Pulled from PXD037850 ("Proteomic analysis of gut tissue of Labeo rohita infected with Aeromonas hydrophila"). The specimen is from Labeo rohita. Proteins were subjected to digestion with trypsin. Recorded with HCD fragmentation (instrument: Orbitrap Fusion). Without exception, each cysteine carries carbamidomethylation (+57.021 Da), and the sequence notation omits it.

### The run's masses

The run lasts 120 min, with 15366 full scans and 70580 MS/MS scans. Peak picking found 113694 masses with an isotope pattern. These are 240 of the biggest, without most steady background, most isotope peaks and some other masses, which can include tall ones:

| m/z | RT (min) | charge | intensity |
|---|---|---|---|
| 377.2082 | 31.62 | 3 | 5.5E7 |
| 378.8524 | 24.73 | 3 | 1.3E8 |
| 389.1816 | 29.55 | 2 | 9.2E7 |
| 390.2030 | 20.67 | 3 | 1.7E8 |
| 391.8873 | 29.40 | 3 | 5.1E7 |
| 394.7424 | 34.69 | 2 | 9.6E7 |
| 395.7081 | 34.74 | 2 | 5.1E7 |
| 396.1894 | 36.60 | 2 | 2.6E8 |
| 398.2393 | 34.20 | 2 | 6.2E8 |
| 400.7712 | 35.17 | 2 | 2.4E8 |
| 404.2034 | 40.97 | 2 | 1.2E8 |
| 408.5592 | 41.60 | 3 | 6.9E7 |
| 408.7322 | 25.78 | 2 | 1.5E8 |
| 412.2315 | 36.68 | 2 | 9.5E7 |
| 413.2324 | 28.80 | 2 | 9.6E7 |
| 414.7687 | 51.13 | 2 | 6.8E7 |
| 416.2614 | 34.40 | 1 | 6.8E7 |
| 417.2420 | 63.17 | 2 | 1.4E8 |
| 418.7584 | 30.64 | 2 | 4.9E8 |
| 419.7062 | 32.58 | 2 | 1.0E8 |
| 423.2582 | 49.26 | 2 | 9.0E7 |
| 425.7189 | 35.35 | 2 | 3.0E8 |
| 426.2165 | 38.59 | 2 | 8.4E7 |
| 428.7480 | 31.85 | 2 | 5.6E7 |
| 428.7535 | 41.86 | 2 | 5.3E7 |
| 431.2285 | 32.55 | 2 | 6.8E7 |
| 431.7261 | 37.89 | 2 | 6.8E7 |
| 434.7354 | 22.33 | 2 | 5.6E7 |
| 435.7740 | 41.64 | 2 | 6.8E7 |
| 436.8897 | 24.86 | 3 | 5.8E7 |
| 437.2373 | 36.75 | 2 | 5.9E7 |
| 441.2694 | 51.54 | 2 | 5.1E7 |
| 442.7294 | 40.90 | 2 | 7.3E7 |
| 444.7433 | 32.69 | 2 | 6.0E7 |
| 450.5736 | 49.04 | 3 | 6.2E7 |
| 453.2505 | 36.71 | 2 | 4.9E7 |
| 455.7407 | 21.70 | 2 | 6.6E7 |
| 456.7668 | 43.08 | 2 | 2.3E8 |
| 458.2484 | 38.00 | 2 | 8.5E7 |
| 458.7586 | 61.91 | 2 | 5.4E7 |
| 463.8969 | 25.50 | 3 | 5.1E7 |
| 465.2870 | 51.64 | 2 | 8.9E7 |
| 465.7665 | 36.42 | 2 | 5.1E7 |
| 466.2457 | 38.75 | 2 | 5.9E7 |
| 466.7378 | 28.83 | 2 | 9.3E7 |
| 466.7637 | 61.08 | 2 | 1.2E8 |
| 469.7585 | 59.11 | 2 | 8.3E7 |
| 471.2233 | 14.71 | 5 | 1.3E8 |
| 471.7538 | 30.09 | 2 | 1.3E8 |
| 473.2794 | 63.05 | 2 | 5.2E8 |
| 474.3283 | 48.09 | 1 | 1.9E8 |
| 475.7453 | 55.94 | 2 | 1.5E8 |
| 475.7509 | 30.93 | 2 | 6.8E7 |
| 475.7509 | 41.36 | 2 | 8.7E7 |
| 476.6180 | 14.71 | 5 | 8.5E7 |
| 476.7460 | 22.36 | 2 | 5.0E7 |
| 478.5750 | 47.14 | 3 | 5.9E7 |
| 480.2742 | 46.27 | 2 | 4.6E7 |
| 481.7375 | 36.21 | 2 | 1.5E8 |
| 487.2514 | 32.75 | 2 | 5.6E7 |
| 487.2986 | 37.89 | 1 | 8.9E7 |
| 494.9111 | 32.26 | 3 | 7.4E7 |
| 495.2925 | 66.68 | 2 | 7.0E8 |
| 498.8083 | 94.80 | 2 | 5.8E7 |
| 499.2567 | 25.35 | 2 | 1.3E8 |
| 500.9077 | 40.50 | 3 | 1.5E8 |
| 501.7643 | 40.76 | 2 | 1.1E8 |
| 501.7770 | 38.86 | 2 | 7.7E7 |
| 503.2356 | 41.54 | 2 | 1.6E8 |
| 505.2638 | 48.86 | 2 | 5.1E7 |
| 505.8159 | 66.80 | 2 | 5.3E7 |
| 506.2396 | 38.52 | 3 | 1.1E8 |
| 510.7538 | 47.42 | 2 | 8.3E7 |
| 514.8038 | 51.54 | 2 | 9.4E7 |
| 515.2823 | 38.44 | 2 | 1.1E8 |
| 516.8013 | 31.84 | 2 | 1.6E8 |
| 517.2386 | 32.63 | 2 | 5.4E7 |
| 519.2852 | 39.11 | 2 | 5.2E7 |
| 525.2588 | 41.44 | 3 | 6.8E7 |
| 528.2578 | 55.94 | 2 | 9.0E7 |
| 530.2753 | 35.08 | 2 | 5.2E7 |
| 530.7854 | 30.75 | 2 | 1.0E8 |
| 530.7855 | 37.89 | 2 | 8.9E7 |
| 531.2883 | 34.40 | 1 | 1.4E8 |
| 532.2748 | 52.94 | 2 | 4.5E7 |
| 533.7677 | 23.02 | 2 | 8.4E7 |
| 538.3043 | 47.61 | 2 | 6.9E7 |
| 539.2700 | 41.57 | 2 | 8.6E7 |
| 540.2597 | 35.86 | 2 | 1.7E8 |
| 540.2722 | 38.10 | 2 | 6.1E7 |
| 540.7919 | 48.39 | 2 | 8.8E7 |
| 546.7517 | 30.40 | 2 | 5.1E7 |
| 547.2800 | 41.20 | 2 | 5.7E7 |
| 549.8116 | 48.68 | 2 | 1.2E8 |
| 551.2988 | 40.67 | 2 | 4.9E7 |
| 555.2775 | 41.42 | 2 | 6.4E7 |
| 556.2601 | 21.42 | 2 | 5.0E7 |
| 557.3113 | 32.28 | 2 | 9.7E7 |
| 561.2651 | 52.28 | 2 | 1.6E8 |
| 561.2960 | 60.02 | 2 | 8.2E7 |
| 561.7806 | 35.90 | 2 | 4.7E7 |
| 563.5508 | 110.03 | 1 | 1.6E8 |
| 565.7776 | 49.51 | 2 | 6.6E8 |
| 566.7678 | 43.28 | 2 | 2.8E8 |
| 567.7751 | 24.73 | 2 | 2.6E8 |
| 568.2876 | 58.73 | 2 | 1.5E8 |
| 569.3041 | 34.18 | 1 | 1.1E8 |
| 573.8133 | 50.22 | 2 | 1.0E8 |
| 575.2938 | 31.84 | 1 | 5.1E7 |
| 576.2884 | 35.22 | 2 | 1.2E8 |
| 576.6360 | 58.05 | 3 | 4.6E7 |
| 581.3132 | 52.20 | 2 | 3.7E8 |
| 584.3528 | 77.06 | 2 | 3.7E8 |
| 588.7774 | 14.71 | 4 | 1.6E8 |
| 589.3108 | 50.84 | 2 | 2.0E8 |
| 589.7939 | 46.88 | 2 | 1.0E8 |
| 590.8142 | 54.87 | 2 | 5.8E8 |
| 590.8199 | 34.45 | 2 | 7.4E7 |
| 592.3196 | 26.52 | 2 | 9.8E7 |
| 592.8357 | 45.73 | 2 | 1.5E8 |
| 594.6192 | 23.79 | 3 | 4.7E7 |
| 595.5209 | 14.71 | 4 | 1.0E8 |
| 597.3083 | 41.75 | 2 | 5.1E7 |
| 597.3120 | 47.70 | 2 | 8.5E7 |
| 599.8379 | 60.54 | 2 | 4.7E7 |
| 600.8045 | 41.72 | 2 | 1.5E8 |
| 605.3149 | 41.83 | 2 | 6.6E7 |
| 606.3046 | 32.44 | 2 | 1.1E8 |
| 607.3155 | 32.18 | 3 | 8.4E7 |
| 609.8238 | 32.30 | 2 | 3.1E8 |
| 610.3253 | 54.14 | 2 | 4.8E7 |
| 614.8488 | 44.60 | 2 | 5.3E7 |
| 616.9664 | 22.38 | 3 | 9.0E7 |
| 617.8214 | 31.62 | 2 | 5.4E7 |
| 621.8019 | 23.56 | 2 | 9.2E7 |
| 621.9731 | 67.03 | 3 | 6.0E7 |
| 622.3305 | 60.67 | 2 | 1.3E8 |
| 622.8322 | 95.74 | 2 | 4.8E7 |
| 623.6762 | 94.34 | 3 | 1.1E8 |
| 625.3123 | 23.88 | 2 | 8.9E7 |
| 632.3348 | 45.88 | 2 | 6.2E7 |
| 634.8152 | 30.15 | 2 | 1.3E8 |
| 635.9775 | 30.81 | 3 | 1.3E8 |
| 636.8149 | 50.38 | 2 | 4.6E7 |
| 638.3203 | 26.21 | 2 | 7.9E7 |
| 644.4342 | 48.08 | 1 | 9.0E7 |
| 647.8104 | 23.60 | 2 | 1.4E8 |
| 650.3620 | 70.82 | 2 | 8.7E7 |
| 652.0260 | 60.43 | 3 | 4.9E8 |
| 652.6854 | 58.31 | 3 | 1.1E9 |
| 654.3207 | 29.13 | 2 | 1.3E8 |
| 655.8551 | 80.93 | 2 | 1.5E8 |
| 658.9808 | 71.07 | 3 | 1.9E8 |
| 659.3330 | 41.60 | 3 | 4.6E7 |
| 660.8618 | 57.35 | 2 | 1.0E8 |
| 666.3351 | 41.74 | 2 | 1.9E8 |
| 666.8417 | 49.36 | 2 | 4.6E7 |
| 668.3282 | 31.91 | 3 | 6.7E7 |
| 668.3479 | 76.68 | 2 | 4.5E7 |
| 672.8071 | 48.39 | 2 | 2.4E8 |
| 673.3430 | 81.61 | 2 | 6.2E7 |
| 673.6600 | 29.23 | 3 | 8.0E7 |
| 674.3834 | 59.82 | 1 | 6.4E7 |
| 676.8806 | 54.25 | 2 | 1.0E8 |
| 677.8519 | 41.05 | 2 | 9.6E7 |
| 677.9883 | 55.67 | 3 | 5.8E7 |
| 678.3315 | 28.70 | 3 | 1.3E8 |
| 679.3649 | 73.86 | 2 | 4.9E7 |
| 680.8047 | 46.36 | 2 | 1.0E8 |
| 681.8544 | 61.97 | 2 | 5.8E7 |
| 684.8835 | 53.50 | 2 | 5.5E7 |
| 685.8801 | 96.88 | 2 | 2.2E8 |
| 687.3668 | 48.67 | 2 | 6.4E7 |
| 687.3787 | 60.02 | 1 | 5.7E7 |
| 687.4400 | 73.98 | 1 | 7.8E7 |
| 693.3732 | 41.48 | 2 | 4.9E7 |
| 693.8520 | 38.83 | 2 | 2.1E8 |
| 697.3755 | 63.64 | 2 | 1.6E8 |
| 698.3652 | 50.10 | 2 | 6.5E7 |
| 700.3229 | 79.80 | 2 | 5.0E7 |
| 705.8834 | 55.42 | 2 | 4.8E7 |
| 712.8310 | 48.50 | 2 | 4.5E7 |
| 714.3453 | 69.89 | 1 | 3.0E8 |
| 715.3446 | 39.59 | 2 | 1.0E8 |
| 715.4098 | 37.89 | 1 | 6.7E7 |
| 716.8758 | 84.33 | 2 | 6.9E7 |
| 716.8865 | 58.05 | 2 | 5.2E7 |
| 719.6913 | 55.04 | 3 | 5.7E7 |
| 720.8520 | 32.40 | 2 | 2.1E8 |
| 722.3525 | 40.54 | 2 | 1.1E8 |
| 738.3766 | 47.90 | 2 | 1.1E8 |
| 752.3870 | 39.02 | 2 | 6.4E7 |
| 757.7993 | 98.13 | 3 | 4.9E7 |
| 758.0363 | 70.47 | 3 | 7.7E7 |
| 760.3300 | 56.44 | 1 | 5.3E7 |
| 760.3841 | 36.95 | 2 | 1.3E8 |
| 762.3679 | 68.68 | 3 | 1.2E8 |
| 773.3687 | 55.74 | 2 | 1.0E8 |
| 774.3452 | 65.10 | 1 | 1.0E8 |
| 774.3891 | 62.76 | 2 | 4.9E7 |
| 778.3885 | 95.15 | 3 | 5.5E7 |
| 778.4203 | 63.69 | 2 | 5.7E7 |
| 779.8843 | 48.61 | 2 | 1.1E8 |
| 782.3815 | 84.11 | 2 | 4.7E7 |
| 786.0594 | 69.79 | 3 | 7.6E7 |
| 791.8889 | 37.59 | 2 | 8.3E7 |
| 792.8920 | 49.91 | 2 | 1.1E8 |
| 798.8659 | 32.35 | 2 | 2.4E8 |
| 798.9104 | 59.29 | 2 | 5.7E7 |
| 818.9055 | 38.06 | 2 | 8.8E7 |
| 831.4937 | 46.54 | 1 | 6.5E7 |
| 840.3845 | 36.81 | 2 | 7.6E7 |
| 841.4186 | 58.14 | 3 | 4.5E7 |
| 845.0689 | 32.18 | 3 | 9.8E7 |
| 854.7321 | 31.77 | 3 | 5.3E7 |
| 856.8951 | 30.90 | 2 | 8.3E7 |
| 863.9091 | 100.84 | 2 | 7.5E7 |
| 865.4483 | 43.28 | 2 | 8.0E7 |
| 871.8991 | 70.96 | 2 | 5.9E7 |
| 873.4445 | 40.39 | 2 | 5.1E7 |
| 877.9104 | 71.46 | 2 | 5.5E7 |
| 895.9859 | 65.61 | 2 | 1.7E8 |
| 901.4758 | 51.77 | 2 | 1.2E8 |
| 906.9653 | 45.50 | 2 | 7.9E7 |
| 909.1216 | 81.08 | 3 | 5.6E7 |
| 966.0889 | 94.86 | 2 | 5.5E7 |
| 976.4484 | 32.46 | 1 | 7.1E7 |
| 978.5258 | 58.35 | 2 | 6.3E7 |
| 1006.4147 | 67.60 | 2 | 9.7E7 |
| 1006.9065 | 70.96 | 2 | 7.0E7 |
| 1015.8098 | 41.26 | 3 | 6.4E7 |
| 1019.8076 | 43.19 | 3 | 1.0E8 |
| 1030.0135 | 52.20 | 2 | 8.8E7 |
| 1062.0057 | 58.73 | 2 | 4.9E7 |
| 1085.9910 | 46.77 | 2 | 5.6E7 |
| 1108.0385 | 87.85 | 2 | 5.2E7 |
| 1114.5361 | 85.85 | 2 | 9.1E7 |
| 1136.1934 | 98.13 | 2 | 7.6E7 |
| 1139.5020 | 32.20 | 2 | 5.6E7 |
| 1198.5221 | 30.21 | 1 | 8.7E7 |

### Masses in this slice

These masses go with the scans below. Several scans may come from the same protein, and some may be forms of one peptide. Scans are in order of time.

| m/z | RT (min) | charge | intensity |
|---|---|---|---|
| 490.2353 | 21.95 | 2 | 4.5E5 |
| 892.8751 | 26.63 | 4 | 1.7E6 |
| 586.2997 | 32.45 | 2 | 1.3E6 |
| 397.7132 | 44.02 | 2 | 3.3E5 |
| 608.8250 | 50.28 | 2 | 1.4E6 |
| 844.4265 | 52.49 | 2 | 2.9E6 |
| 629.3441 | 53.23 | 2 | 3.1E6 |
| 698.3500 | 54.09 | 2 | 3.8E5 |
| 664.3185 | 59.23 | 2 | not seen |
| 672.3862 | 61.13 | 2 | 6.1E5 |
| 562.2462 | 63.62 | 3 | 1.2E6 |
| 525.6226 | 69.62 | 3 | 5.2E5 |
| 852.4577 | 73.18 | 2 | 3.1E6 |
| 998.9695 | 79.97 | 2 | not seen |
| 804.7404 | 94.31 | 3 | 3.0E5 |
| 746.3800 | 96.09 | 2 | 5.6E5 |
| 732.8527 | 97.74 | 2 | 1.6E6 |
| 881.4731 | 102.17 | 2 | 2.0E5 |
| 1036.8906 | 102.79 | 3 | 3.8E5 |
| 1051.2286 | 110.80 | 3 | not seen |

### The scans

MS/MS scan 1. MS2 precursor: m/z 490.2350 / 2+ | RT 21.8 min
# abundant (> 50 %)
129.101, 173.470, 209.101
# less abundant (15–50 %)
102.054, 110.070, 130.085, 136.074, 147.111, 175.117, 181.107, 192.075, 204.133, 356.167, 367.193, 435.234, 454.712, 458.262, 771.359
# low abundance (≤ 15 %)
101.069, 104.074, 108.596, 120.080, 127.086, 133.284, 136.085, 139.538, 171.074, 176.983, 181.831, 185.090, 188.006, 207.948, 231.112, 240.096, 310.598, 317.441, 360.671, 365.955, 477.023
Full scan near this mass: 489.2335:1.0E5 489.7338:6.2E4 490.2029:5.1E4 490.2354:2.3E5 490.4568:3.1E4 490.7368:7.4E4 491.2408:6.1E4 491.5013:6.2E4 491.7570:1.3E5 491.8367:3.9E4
Top candidate: AHFEQYGK (99%)
Source protein: Heterogeneous nuclear ribonucleo A0-like protein (ROHU_005512, A0A498N148)
Explained peaks:
101.069	imm Q
102.054	imm E
110.070	imm H
120.080	imm F
129.101	y1-H2O
130.085	y1-NH3
136.074	imm Y
147.111	y1
181.107	a2
204.133	y2
209.101	b2
356.167	b3
367.193	y3
454.712	y7++
771.359	y6

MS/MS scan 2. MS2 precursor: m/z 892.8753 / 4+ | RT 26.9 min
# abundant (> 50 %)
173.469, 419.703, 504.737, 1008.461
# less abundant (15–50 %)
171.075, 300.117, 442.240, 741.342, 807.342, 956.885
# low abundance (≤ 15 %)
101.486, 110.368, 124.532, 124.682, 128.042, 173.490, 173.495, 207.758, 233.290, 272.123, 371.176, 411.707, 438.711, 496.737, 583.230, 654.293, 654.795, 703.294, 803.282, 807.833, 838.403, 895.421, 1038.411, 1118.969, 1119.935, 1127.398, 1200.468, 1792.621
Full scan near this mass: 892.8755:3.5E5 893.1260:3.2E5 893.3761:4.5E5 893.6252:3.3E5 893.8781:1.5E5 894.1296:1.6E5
Top candidate: unidentified

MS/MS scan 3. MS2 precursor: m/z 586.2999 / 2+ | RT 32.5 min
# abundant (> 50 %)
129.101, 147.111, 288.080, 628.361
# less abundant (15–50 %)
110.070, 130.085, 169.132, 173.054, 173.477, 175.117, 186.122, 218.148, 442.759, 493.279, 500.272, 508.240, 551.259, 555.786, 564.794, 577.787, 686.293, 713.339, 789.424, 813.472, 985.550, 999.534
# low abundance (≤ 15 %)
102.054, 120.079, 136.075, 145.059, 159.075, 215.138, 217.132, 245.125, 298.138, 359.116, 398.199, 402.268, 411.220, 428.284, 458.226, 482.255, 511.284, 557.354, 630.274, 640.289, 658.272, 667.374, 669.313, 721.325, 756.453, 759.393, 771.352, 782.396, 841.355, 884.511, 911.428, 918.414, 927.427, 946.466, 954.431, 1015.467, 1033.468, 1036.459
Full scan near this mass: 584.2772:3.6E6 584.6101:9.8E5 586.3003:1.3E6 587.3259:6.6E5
Top candidate: (+43.01)-EDAGKPEALAK (90%)
Source protein: Heterogeneous nuclear ribonucleo A0-like protein (ROHU_005512, A0A498N148)
Explained peaks:
102.054	imm E
129.101	y1-H2O
130.085	y1-NH3
145.059	a1
147.111	y1
173.054	b1
186.122	int(GK)
218.148	y2
288.080	b2
298.138	int(PEA)
359.116	b3
402.268	y4
411.220	int(PEAL)
442.759	y9++
482.255	int(PEALA)
500.272	y10++
577.787	p-NH3++
628.361	y6
756.453	y7
813.472	y8
841.355	b8
884.511	y9
999.534	y10

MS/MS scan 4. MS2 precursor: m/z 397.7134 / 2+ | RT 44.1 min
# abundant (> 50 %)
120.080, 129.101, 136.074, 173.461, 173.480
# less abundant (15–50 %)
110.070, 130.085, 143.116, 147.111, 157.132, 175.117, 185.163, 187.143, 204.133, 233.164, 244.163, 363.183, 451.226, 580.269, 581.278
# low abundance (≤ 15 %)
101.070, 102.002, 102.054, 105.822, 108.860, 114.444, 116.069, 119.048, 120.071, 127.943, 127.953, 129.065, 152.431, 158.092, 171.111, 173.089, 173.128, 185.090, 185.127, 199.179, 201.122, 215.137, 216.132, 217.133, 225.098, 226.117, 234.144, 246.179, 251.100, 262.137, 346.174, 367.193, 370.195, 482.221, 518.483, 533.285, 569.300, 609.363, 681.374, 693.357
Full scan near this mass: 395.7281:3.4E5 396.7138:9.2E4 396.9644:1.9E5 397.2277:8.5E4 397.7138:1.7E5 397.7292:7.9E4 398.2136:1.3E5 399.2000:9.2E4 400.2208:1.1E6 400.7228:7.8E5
Top candidate: QPHAVDK (35%); or something unlisted (65%)
Source protein: Alpha-1,3-mannosyl-glycoprotein 2-beta-N-acetylglucosaminyltransferase (ROHU_025127, A0A498MG93), if the peptide is right
Explained peaks:
101.070	a1
110.070	imm H
129.101	y1-H2O
130.085	y1-NH3
147.111	y1
226.117	b2
262.137	y2
363.183	b3
533.285	b5
569.300	y5

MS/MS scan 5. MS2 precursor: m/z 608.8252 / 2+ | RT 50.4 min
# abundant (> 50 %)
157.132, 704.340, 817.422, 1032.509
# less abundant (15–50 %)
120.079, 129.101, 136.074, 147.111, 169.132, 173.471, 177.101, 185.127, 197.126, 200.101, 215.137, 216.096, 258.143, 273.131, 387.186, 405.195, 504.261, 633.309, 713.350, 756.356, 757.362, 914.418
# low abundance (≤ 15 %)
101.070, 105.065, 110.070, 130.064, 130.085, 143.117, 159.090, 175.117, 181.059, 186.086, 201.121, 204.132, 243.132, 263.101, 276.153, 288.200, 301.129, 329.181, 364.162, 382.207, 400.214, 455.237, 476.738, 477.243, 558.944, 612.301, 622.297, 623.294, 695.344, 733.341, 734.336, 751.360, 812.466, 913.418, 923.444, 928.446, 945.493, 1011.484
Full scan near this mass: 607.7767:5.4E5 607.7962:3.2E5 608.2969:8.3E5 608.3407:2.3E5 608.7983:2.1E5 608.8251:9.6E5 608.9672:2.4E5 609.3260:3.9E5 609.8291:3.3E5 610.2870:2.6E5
Top candidate: ALSQLAEVEEK (99%)
Source protein: Sorting nexin-2 (H4Q32_007641, A0ABQ8MJB7)
Explained peaks:
101.070	imm Q
129.101	y1-H2O
130.085	y1-NH3
147.111	y1
157.132	a2
185.127	b2
201.121	int(LS)
216.096	int(SQ)
258.143	y2-H2O
276.153	y2
329.181	int(LSQ)
382.207	b4-H2O
387.186	y3-H2O
400.214	b4
405.195	y3
504.261	y4
633.309	y5
704.340	y6
817.422	y7
928.446	y8-NH3
1032.509	y9

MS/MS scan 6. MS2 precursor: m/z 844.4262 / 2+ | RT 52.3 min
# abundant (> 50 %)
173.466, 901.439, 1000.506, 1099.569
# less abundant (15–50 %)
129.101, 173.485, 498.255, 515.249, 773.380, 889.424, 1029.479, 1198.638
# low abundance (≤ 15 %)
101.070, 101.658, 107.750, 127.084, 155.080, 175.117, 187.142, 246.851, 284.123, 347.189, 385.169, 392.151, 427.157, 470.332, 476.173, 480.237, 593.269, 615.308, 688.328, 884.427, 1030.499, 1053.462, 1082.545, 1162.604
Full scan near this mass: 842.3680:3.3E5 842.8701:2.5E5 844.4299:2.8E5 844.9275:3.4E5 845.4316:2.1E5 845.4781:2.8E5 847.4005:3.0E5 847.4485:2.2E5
Top candidate: LTDCVVVQNDQLQR (90%)
Source protein: Heterogeneous nuclear ribonucleo A0-like protein (ROHU_005512, A0A498N148)
Explained peaks:
101.070	imm Q
175.117	y1
187.142	a2
476.173	int(TDCV)
688.328	b6
773.380	y6
901.439	y7
1000.506	y8
1082.545	y9-NH3
1099.569	y9
1198.638	y10

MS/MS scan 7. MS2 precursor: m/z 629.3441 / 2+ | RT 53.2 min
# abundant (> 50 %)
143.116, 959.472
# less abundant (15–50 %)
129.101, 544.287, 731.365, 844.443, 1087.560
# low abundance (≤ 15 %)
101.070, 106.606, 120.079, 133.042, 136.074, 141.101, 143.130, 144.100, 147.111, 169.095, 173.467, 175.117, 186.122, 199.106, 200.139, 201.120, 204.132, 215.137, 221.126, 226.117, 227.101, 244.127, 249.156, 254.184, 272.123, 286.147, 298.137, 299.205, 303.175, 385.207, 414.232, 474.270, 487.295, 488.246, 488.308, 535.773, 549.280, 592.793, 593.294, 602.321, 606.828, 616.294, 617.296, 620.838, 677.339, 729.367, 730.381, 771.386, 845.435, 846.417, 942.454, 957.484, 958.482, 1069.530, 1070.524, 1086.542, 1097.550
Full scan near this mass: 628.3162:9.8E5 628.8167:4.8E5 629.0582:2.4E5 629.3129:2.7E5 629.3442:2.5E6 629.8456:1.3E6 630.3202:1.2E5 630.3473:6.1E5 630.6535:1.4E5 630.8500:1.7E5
Top candidate: no confident match

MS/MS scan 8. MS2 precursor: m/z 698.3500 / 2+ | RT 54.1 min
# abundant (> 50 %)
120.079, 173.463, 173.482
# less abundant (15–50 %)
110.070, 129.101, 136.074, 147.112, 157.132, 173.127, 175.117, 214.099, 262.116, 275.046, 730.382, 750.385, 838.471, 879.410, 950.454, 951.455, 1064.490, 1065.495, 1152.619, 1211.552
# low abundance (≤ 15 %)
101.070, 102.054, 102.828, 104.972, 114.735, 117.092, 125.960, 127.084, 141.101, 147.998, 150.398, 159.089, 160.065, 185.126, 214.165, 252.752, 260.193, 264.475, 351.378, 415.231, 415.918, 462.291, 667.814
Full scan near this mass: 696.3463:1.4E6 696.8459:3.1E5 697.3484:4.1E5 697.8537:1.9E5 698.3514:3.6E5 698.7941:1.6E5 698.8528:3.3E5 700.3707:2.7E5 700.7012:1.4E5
Top candidate: ALFNAECQTTIK (99%)
Source protein: Diacylglycerol kinase (ROHU_022533, A0A498N004)
Explained peaks:
101.070	imm Q
102.054	imm E
120.079	imm F
129.101	y1-H2O
147.112	y1
157.132	a2
185.126	b2
260.193	y2
462.291	y4
750.385	y6
879.410	y7
950.454	y8
951.455	y8 iso1
1064.490	y9
1065.495	y9 iso1
1211.552	y10

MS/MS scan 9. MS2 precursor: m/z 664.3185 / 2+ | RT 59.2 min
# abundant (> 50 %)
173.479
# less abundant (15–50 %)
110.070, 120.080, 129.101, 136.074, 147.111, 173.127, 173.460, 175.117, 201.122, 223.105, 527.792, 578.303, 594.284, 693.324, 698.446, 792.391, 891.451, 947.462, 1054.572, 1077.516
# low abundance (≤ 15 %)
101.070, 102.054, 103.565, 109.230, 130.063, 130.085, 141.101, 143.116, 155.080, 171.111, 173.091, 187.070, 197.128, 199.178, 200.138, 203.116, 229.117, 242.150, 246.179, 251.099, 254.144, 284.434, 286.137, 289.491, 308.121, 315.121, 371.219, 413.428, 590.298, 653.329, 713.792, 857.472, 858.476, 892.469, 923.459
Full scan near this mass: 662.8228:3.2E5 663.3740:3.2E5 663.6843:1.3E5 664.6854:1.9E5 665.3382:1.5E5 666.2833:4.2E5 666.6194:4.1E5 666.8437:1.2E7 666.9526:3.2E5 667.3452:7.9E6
Top candidate: SYGEVVDFAGQR (99%)
Source protein: Phospholipid-transporting ATPase (ROHU_024247, A0A498MS47)
Explained peaks:
101.070	imm Q
102.054	imm E
120.080	imm F
136.074	imm Y
175.117	y1
223.105	a2
251.099	b2
286.137	int(GEV)
308.121	b3
578.303	y5
693.324	y6
792.391	y7
891.451	y8
1077.516	y10

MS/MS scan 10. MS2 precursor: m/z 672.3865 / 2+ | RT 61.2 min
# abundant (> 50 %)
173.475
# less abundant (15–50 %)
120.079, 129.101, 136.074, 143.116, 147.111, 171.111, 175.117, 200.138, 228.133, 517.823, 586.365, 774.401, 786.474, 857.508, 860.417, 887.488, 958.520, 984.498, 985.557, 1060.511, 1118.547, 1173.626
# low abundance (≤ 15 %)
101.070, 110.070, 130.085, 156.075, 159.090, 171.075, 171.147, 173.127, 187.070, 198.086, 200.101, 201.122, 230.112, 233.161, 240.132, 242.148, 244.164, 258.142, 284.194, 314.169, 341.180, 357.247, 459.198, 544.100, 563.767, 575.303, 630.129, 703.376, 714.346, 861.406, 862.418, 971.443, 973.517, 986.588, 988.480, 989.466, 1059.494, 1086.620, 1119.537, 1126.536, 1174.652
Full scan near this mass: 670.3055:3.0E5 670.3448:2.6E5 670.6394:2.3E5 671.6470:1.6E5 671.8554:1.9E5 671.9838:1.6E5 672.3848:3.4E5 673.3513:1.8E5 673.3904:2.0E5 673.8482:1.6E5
Top candidate: AVSTQALSGAGILR (90%)
Source protein: Sorting nexin-2 (H4Q32_007641, A0ABQ8MJB7)
Explained peaks:
101.070	imm Q
143.116	a2
171.111	b2
175.117	y1
240.132	b3-H2O
242.148	int(AGI)
258.142	b3
284.194	int(GIL)
341.180	b4-H2O
586.365	y6
786.474	y8
857.508	y9
985.557	y10
1086.620	y11

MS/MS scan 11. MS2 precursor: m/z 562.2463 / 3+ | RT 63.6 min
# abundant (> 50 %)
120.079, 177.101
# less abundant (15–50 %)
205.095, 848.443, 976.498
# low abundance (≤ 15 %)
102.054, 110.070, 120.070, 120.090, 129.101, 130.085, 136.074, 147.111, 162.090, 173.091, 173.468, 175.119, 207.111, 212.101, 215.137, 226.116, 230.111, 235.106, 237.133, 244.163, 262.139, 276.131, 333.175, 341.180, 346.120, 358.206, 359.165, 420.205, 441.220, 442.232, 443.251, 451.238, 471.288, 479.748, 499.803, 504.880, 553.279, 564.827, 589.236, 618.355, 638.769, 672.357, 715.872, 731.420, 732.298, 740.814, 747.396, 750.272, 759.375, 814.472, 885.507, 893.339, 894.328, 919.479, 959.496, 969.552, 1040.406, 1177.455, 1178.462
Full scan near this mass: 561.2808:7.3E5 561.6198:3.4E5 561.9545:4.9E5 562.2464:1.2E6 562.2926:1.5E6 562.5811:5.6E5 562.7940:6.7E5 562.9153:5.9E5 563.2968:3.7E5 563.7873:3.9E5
Top candidate: GFGFVHFEDNDSADK (99%)
Source protein: Heterogeneous nuclear ribonucleo A0-like protein (ROHU_005512, A0A498N148)
Explained peaks:
102.054	imm E
110.070	imm H
120.079	imm F
129.101	y1-H2O
130.085	y1-NH3
147.111	y1
177.101	a2
205.095	b2
237.133	int(VH)
262.139	y2
333.175	y3
420.205	y4
441.220	int(GFVH)
589.236	y10++
638.769	y11++
732.298	y13-NH3++
740.814	y13++
893.339	y8
1040.406	y9
1177.455	y10
1178.462	y10 iso1

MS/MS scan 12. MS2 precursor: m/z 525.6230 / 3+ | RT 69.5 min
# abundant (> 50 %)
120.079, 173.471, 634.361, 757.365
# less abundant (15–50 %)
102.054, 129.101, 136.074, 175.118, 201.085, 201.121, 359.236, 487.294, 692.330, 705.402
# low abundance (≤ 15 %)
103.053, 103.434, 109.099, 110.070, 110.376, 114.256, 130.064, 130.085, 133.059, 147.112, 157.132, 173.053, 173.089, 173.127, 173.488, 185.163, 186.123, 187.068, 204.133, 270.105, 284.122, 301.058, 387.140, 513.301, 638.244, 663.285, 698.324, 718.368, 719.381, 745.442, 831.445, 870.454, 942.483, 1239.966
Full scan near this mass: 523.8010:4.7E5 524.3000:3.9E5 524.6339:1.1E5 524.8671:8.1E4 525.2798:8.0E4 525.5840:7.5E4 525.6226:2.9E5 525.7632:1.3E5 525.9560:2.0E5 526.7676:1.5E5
Top candidate: KLEAAEDIAFQLAR (99%)
Source protein: Prohibitin (ROHU_029254, A0A498LX35)
Explained peaks:
102.054	imm E
120.079	imm F
175.118	y1
359.236	y3
487.294	y4
513.301	b5
634.361	y5
705.402	y6
757.365	b7
870.454	b8

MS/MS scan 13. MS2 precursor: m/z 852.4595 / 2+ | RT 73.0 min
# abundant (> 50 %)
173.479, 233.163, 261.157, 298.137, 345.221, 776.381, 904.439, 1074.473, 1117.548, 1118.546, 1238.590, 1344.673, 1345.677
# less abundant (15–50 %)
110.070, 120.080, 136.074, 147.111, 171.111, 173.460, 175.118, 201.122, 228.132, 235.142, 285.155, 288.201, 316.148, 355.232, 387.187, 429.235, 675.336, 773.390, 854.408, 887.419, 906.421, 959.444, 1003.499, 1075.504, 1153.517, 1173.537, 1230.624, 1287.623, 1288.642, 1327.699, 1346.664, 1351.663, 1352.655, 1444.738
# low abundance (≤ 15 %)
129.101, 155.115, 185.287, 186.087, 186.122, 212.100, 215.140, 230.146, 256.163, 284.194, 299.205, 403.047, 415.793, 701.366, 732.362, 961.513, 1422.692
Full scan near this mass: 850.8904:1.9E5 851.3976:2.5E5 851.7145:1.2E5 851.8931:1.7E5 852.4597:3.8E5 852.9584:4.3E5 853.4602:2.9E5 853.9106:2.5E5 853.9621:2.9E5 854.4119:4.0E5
Top candidate: LFVGGLNVQTTNDGLR (99%)
Source protein: Heterogeneous nuclear ribonucleo A0-like protein (ROHU_005512, A0A498N148)
Explained peaks:
120.080	imm F
175.118	y1
228.132	int(GGL)
233.163	a2
261.157	b2
285.155	int(GLN)
288.201	y2
345.221	y3
675.336	y6
776.381	y7
887.419	y8-NH3
904.439	y8
1003.499	y9
1117.548	y10
1118.546	y10 iso1
1230.624	y11
1344.673	y13
1345.677	y13 iso1

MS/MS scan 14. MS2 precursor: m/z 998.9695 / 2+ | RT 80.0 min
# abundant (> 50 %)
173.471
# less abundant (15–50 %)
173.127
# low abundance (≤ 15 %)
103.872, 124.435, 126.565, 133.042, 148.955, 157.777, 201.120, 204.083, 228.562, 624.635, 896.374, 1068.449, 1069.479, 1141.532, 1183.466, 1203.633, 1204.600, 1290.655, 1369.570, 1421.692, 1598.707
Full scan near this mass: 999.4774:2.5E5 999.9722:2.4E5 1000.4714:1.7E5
Top candidate: TVSLNLWDTAGQEEYDR (90%)
Source protein: Rho-related GTP-binding protein RhoG (H4Q32_030305, A0ABQ8M3Z4)
Explained peaks:
173.127	a2
201.120	b2
896.374	y7
1068.449	y9
1141.532	b11-NH3
1183.466	y10
1369.570	y11

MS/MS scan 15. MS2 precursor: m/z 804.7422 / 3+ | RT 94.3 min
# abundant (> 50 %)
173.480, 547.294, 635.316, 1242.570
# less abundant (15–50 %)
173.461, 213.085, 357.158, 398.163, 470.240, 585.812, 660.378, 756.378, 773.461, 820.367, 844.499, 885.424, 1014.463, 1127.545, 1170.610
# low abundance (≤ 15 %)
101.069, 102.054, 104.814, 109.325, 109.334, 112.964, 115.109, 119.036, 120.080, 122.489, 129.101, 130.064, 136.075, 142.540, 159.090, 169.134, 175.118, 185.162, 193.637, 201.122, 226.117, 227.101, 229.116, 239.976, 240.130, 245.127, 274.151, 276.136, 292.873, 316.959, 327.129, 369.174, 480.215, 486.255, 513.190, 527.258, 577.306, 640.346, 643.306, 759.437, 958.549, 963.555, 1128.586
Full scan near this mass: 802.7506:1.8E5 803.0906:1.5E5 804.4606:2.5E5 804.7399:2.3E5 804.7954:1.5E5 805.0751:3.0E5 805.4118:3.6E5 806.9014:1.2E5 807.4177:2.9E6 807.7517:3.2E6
Top candidate: RLEDELEELDPDNALLPAGFR (99%)
Source protein: Tropomodulin-1 isoform X1 (ROHU_026136, A0A498MBR7)
Explained peaks:
102.054	imm E
120.080	imm F
175.118	y1
201.122	int(LD-CO)
213.085	int(DP)
226.117	int(PAG)
229.116	int(LD)
274.151	y5++
327.129	int(PDN)
398.163	int(PDNA)
547.294	y5
577.306	y11-NH3++
585.812	y11++
643.306	b5
660.378	y6
756.378	b6
773.461	y7
820.367	b14++
844.499	y8
885.424	b7
958.549	y9
1014.463	b8
1127.545	b9
1170.610	y11
1242.570	b10

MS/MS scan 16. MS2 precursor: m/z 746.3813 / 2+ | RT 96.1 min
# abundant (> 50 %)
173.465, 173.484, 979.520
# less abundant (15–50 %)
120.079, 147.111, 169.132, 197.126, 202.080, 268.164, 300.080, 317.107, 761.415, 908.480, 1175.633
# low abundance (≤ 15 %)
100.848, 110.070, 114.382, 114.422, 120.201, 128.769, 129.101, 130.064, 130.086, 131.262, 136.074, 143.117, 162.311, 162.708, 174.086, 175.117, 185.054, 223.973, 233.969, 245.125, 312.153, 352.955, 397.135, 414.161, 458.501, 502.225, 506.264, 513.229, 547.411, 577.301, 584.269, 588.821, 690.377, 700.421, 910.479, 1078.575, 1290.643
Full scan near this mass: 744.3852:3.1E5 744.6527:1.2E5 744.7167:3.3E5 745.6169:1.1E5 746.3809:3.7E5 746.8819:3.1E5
Top candidate: SNDPVAFALADMLK (99%)
Source protein: Tropomodulin-1 isoform X1 (ROHU_026136, A0A498MBR7)
Explained peaks:
120.079	imm F
129.101	y1-H2O
130.086	y1-NH3
147.111	y1
169.132	int(PV-CO)
174.086	a2
185.054	b2-NH3
197.126	int(PV)
202.080	b2
268.164	int(PVA)
300.080	b3-NH3
312.153	int(DPV)
317.107	b3
397.135	b4-NH3
414.161	b4
506.264	y4
513.229	b5
577.301	y5
584.269	b6
690.377	y6
761.415	y7
908.480	y8
979.520	y9
1078.575	y10
1175.633	y11
1290.643	y12

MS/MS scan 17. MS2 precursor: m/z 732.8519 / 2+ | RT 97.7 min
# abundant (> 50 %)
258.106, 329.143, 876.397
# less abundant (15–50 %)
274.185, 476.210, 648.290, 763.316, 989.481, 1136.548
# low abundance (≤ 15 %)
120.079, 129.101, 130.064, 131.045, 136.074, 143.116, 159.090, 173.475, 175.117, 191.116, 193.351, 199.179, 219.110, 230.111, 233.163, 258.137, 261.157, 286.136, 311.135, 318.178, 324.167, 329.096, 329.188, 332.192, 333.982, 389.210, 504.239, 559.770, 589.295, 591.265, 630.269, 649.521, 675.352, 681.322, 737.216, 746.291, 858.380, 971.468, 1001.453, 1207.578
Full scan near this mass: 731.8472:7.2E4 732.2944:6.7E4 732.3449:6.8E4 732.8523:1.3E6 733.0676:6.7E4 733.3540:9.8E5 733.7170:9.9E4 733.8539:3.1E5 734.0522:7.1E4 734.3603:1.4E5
Top candidate: unassigned

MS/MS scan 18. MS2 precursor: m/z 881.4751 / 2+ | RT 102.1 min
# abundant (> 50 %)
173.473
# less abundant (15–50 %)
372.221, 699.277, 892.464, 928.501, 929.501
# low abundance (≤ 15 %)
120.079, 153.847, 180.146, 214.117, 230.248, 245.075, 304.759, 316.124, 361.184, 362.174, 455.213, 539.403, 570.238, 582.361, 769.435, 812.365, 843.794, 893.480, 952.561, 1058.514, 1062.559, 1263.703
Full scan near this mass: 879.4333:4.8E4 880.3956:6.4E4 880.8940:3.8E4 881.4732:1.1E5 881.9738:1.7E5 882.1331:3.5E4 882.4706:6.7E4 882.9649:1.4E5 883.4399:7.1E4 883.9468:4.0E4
Top candidate: unknown

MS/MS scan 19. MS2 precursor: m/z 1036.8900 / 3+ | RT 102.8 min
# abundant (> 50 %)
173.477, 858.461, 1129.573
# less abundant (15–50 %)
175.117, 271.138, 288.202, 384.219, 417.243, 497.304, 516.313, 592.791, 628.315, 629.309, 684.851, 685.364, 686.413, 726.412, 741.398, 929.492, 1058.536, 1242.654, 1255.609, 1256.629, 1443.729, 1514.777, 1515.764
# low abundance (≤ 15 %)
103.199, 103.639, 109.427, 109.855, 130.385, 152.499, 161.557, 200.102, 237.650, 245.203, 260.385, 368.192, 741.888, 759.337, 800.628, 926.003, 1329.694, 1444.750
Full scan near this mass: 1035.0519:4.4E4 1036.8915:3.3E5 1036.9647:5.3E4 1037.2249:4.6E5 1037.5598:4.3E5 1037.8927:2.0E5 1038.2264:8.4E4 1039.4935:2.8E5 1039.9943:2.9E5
Top candidate: QAAIISAAGDSQAALLIANSLAEAGDGLVELR (98%)
Source protein: Prohibitin (ROHU_029254, A0A498LX35)
Explained peaks:
175.117	y1
200.102	b2
271.138	b3
288.202	y2
384.219	b4
417.243	y3
497.304	b5
516.313	y4
686.413	y6
726.412	b8
858.461	y8
929.492	y9
1058.536	y10
1129.573	y11
1242.654	y12
1255.609	b14
1329.694	y13
1443.729	y14
1514.777	y15

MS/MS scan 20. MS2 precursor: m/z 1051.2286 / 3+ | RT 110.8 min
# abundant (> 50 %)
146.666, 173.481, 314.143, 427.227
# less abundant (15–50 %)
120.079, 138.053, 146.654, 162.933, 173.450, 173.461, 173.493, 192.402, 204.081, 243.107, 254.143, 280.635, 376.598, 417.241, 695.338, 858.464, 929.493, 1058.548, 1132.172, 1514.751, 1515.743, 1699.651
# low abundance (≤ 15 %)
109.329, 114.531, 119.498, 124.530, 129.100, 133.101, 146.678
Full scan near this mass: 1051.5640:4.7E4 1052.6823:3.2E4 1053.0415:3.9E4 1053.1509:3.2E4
Top candidate: (+43.01)-QAAIISAAGDSQAALLIANSLAEAGDGLVELR (40%); or something unlisted (60%)
Source protein: Prohibitin (ROHU_029254, A0A498LX35), if the peptide is right
Explained peaks:
243.107	b2
314.143	b3
417.241	y3
427.227	b4
858.464	y8
929.493	y9
1058.548	y10
1514.751	y15

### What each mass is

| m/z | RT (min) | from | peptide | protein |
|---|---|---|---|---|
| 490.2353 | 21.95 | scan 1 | AHFEQYGK | Heterogeneous nuclear ribonucleo A0-like protein (A0A498N148) |
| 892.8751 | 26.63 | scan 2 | unassigned | - |
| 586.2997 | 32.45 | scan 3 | (+43.01)-EDAGKPEALAK | Heterogeneous nuclear ribonucleo A0-like protein (A0A498N148) |
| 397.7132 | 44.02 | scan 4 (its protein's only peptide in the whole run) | QPHAVDK (only a guess) | Alpha-1,3-mannosyl-glycoprotein 2-beta-N-acetylglucosaminyltransferase (A0A498MG93), if the peptide is right (rests on one peptide) |
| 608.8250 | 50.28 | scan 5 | ALSQLAEVEEK | Sorting nexin-2 (A0ABQ8MJB7) |
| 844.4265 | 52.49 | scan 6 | LTDCVVVQNDQLQR | Heterogeneous nuclear ribonucleo A0-like protein (A0A498N148) |
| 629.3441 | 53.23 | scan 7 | unassigned | - |
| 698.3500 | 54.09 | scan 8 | ALFNAECQTTIK | Diacylglycerol kinase (A0A498N004) |
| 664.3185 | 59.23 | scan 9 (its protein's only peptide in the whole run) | SYGEVVDFAGQR | Phospholipid-transporting ATPase (A0A498MS47) (rests on one peptide) |
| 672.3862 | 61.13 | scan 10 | AVSTQALSGAGILR | Sorting nexin-2 (A0ABQ8MJB7) |
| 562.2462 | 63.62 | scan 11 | GFGFVHFEDNDSADK | Heterogeneous nuclear ribonucleo A0-like protein (A0A498N148) |
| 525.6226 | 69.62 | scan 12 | KLEAAEDIAFQLAR | Prohibitin (A0A498LX35) |
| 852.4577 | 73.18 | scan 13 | LFVGGLNVQTTNDGLR | Heterogeneous nuclear ribonucleo A0-like protein (A0A498N148) |
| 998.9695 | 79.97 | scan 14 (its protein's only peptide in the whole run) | TVSLNLWDTAGQEEYDR | Rho-related GTP-binding protein RhoG (A0ABQ8M3Z4) (rests on one peptide) |
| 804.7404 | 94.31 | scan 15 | RLEDELEELDPDNALLPAGFR | Tropomodulin-1 isoform X1 (A0A498MBR7) |
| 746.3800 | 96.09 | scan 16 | SNDPVAFALADMLK | Tropomodulin-1 isoform X1 (A0A498MBR7) |
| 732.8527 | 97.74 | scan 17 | unassigned | - |
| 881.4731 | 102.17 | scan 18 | unassigned | - |
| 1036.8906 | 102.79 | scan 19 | QAAIISAAGDSQAALLIANSLAEAGDGLVELR | Prohibitin (A0A498LX35) |
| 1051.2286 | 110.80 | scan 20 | (+43.01)-QAAIISAAGDSQAALLIANSLAEAGDGLVELR (only a guess) | Prohibitin (A0A498LX35), if the peptide is right |

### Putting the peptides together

- Scans 1, 3, 6, 11 and 13: 5 peptides of Heterogeneous nuclear ribonucleo A0-like protein (ROHU_005512, A0A498N148). These scans cover residues 7-44, 84-94 and 138-152 of its 311 residues.
- Scans 5 and 10: 2 peptides of Sorting nexin-2 (H4Q32_007641, A0ABQ8MJB7). These scans cover residues 296-309 and 383-393 of its 552 residues.
- Scans 12 and 19: 2 peptides of Prohibitin (ROHU_029254, A0A498LX35). These scans cover residues 207-252 of its 271 residues. Scan 20 may belong here too.
- Scans 15 and 16: 2 peptides of Tropomodulin-1 isoform X1 (ROHU_026136, A0A498MBR7). These scans cover residues 67-87 and 274-287 of its 417 residues.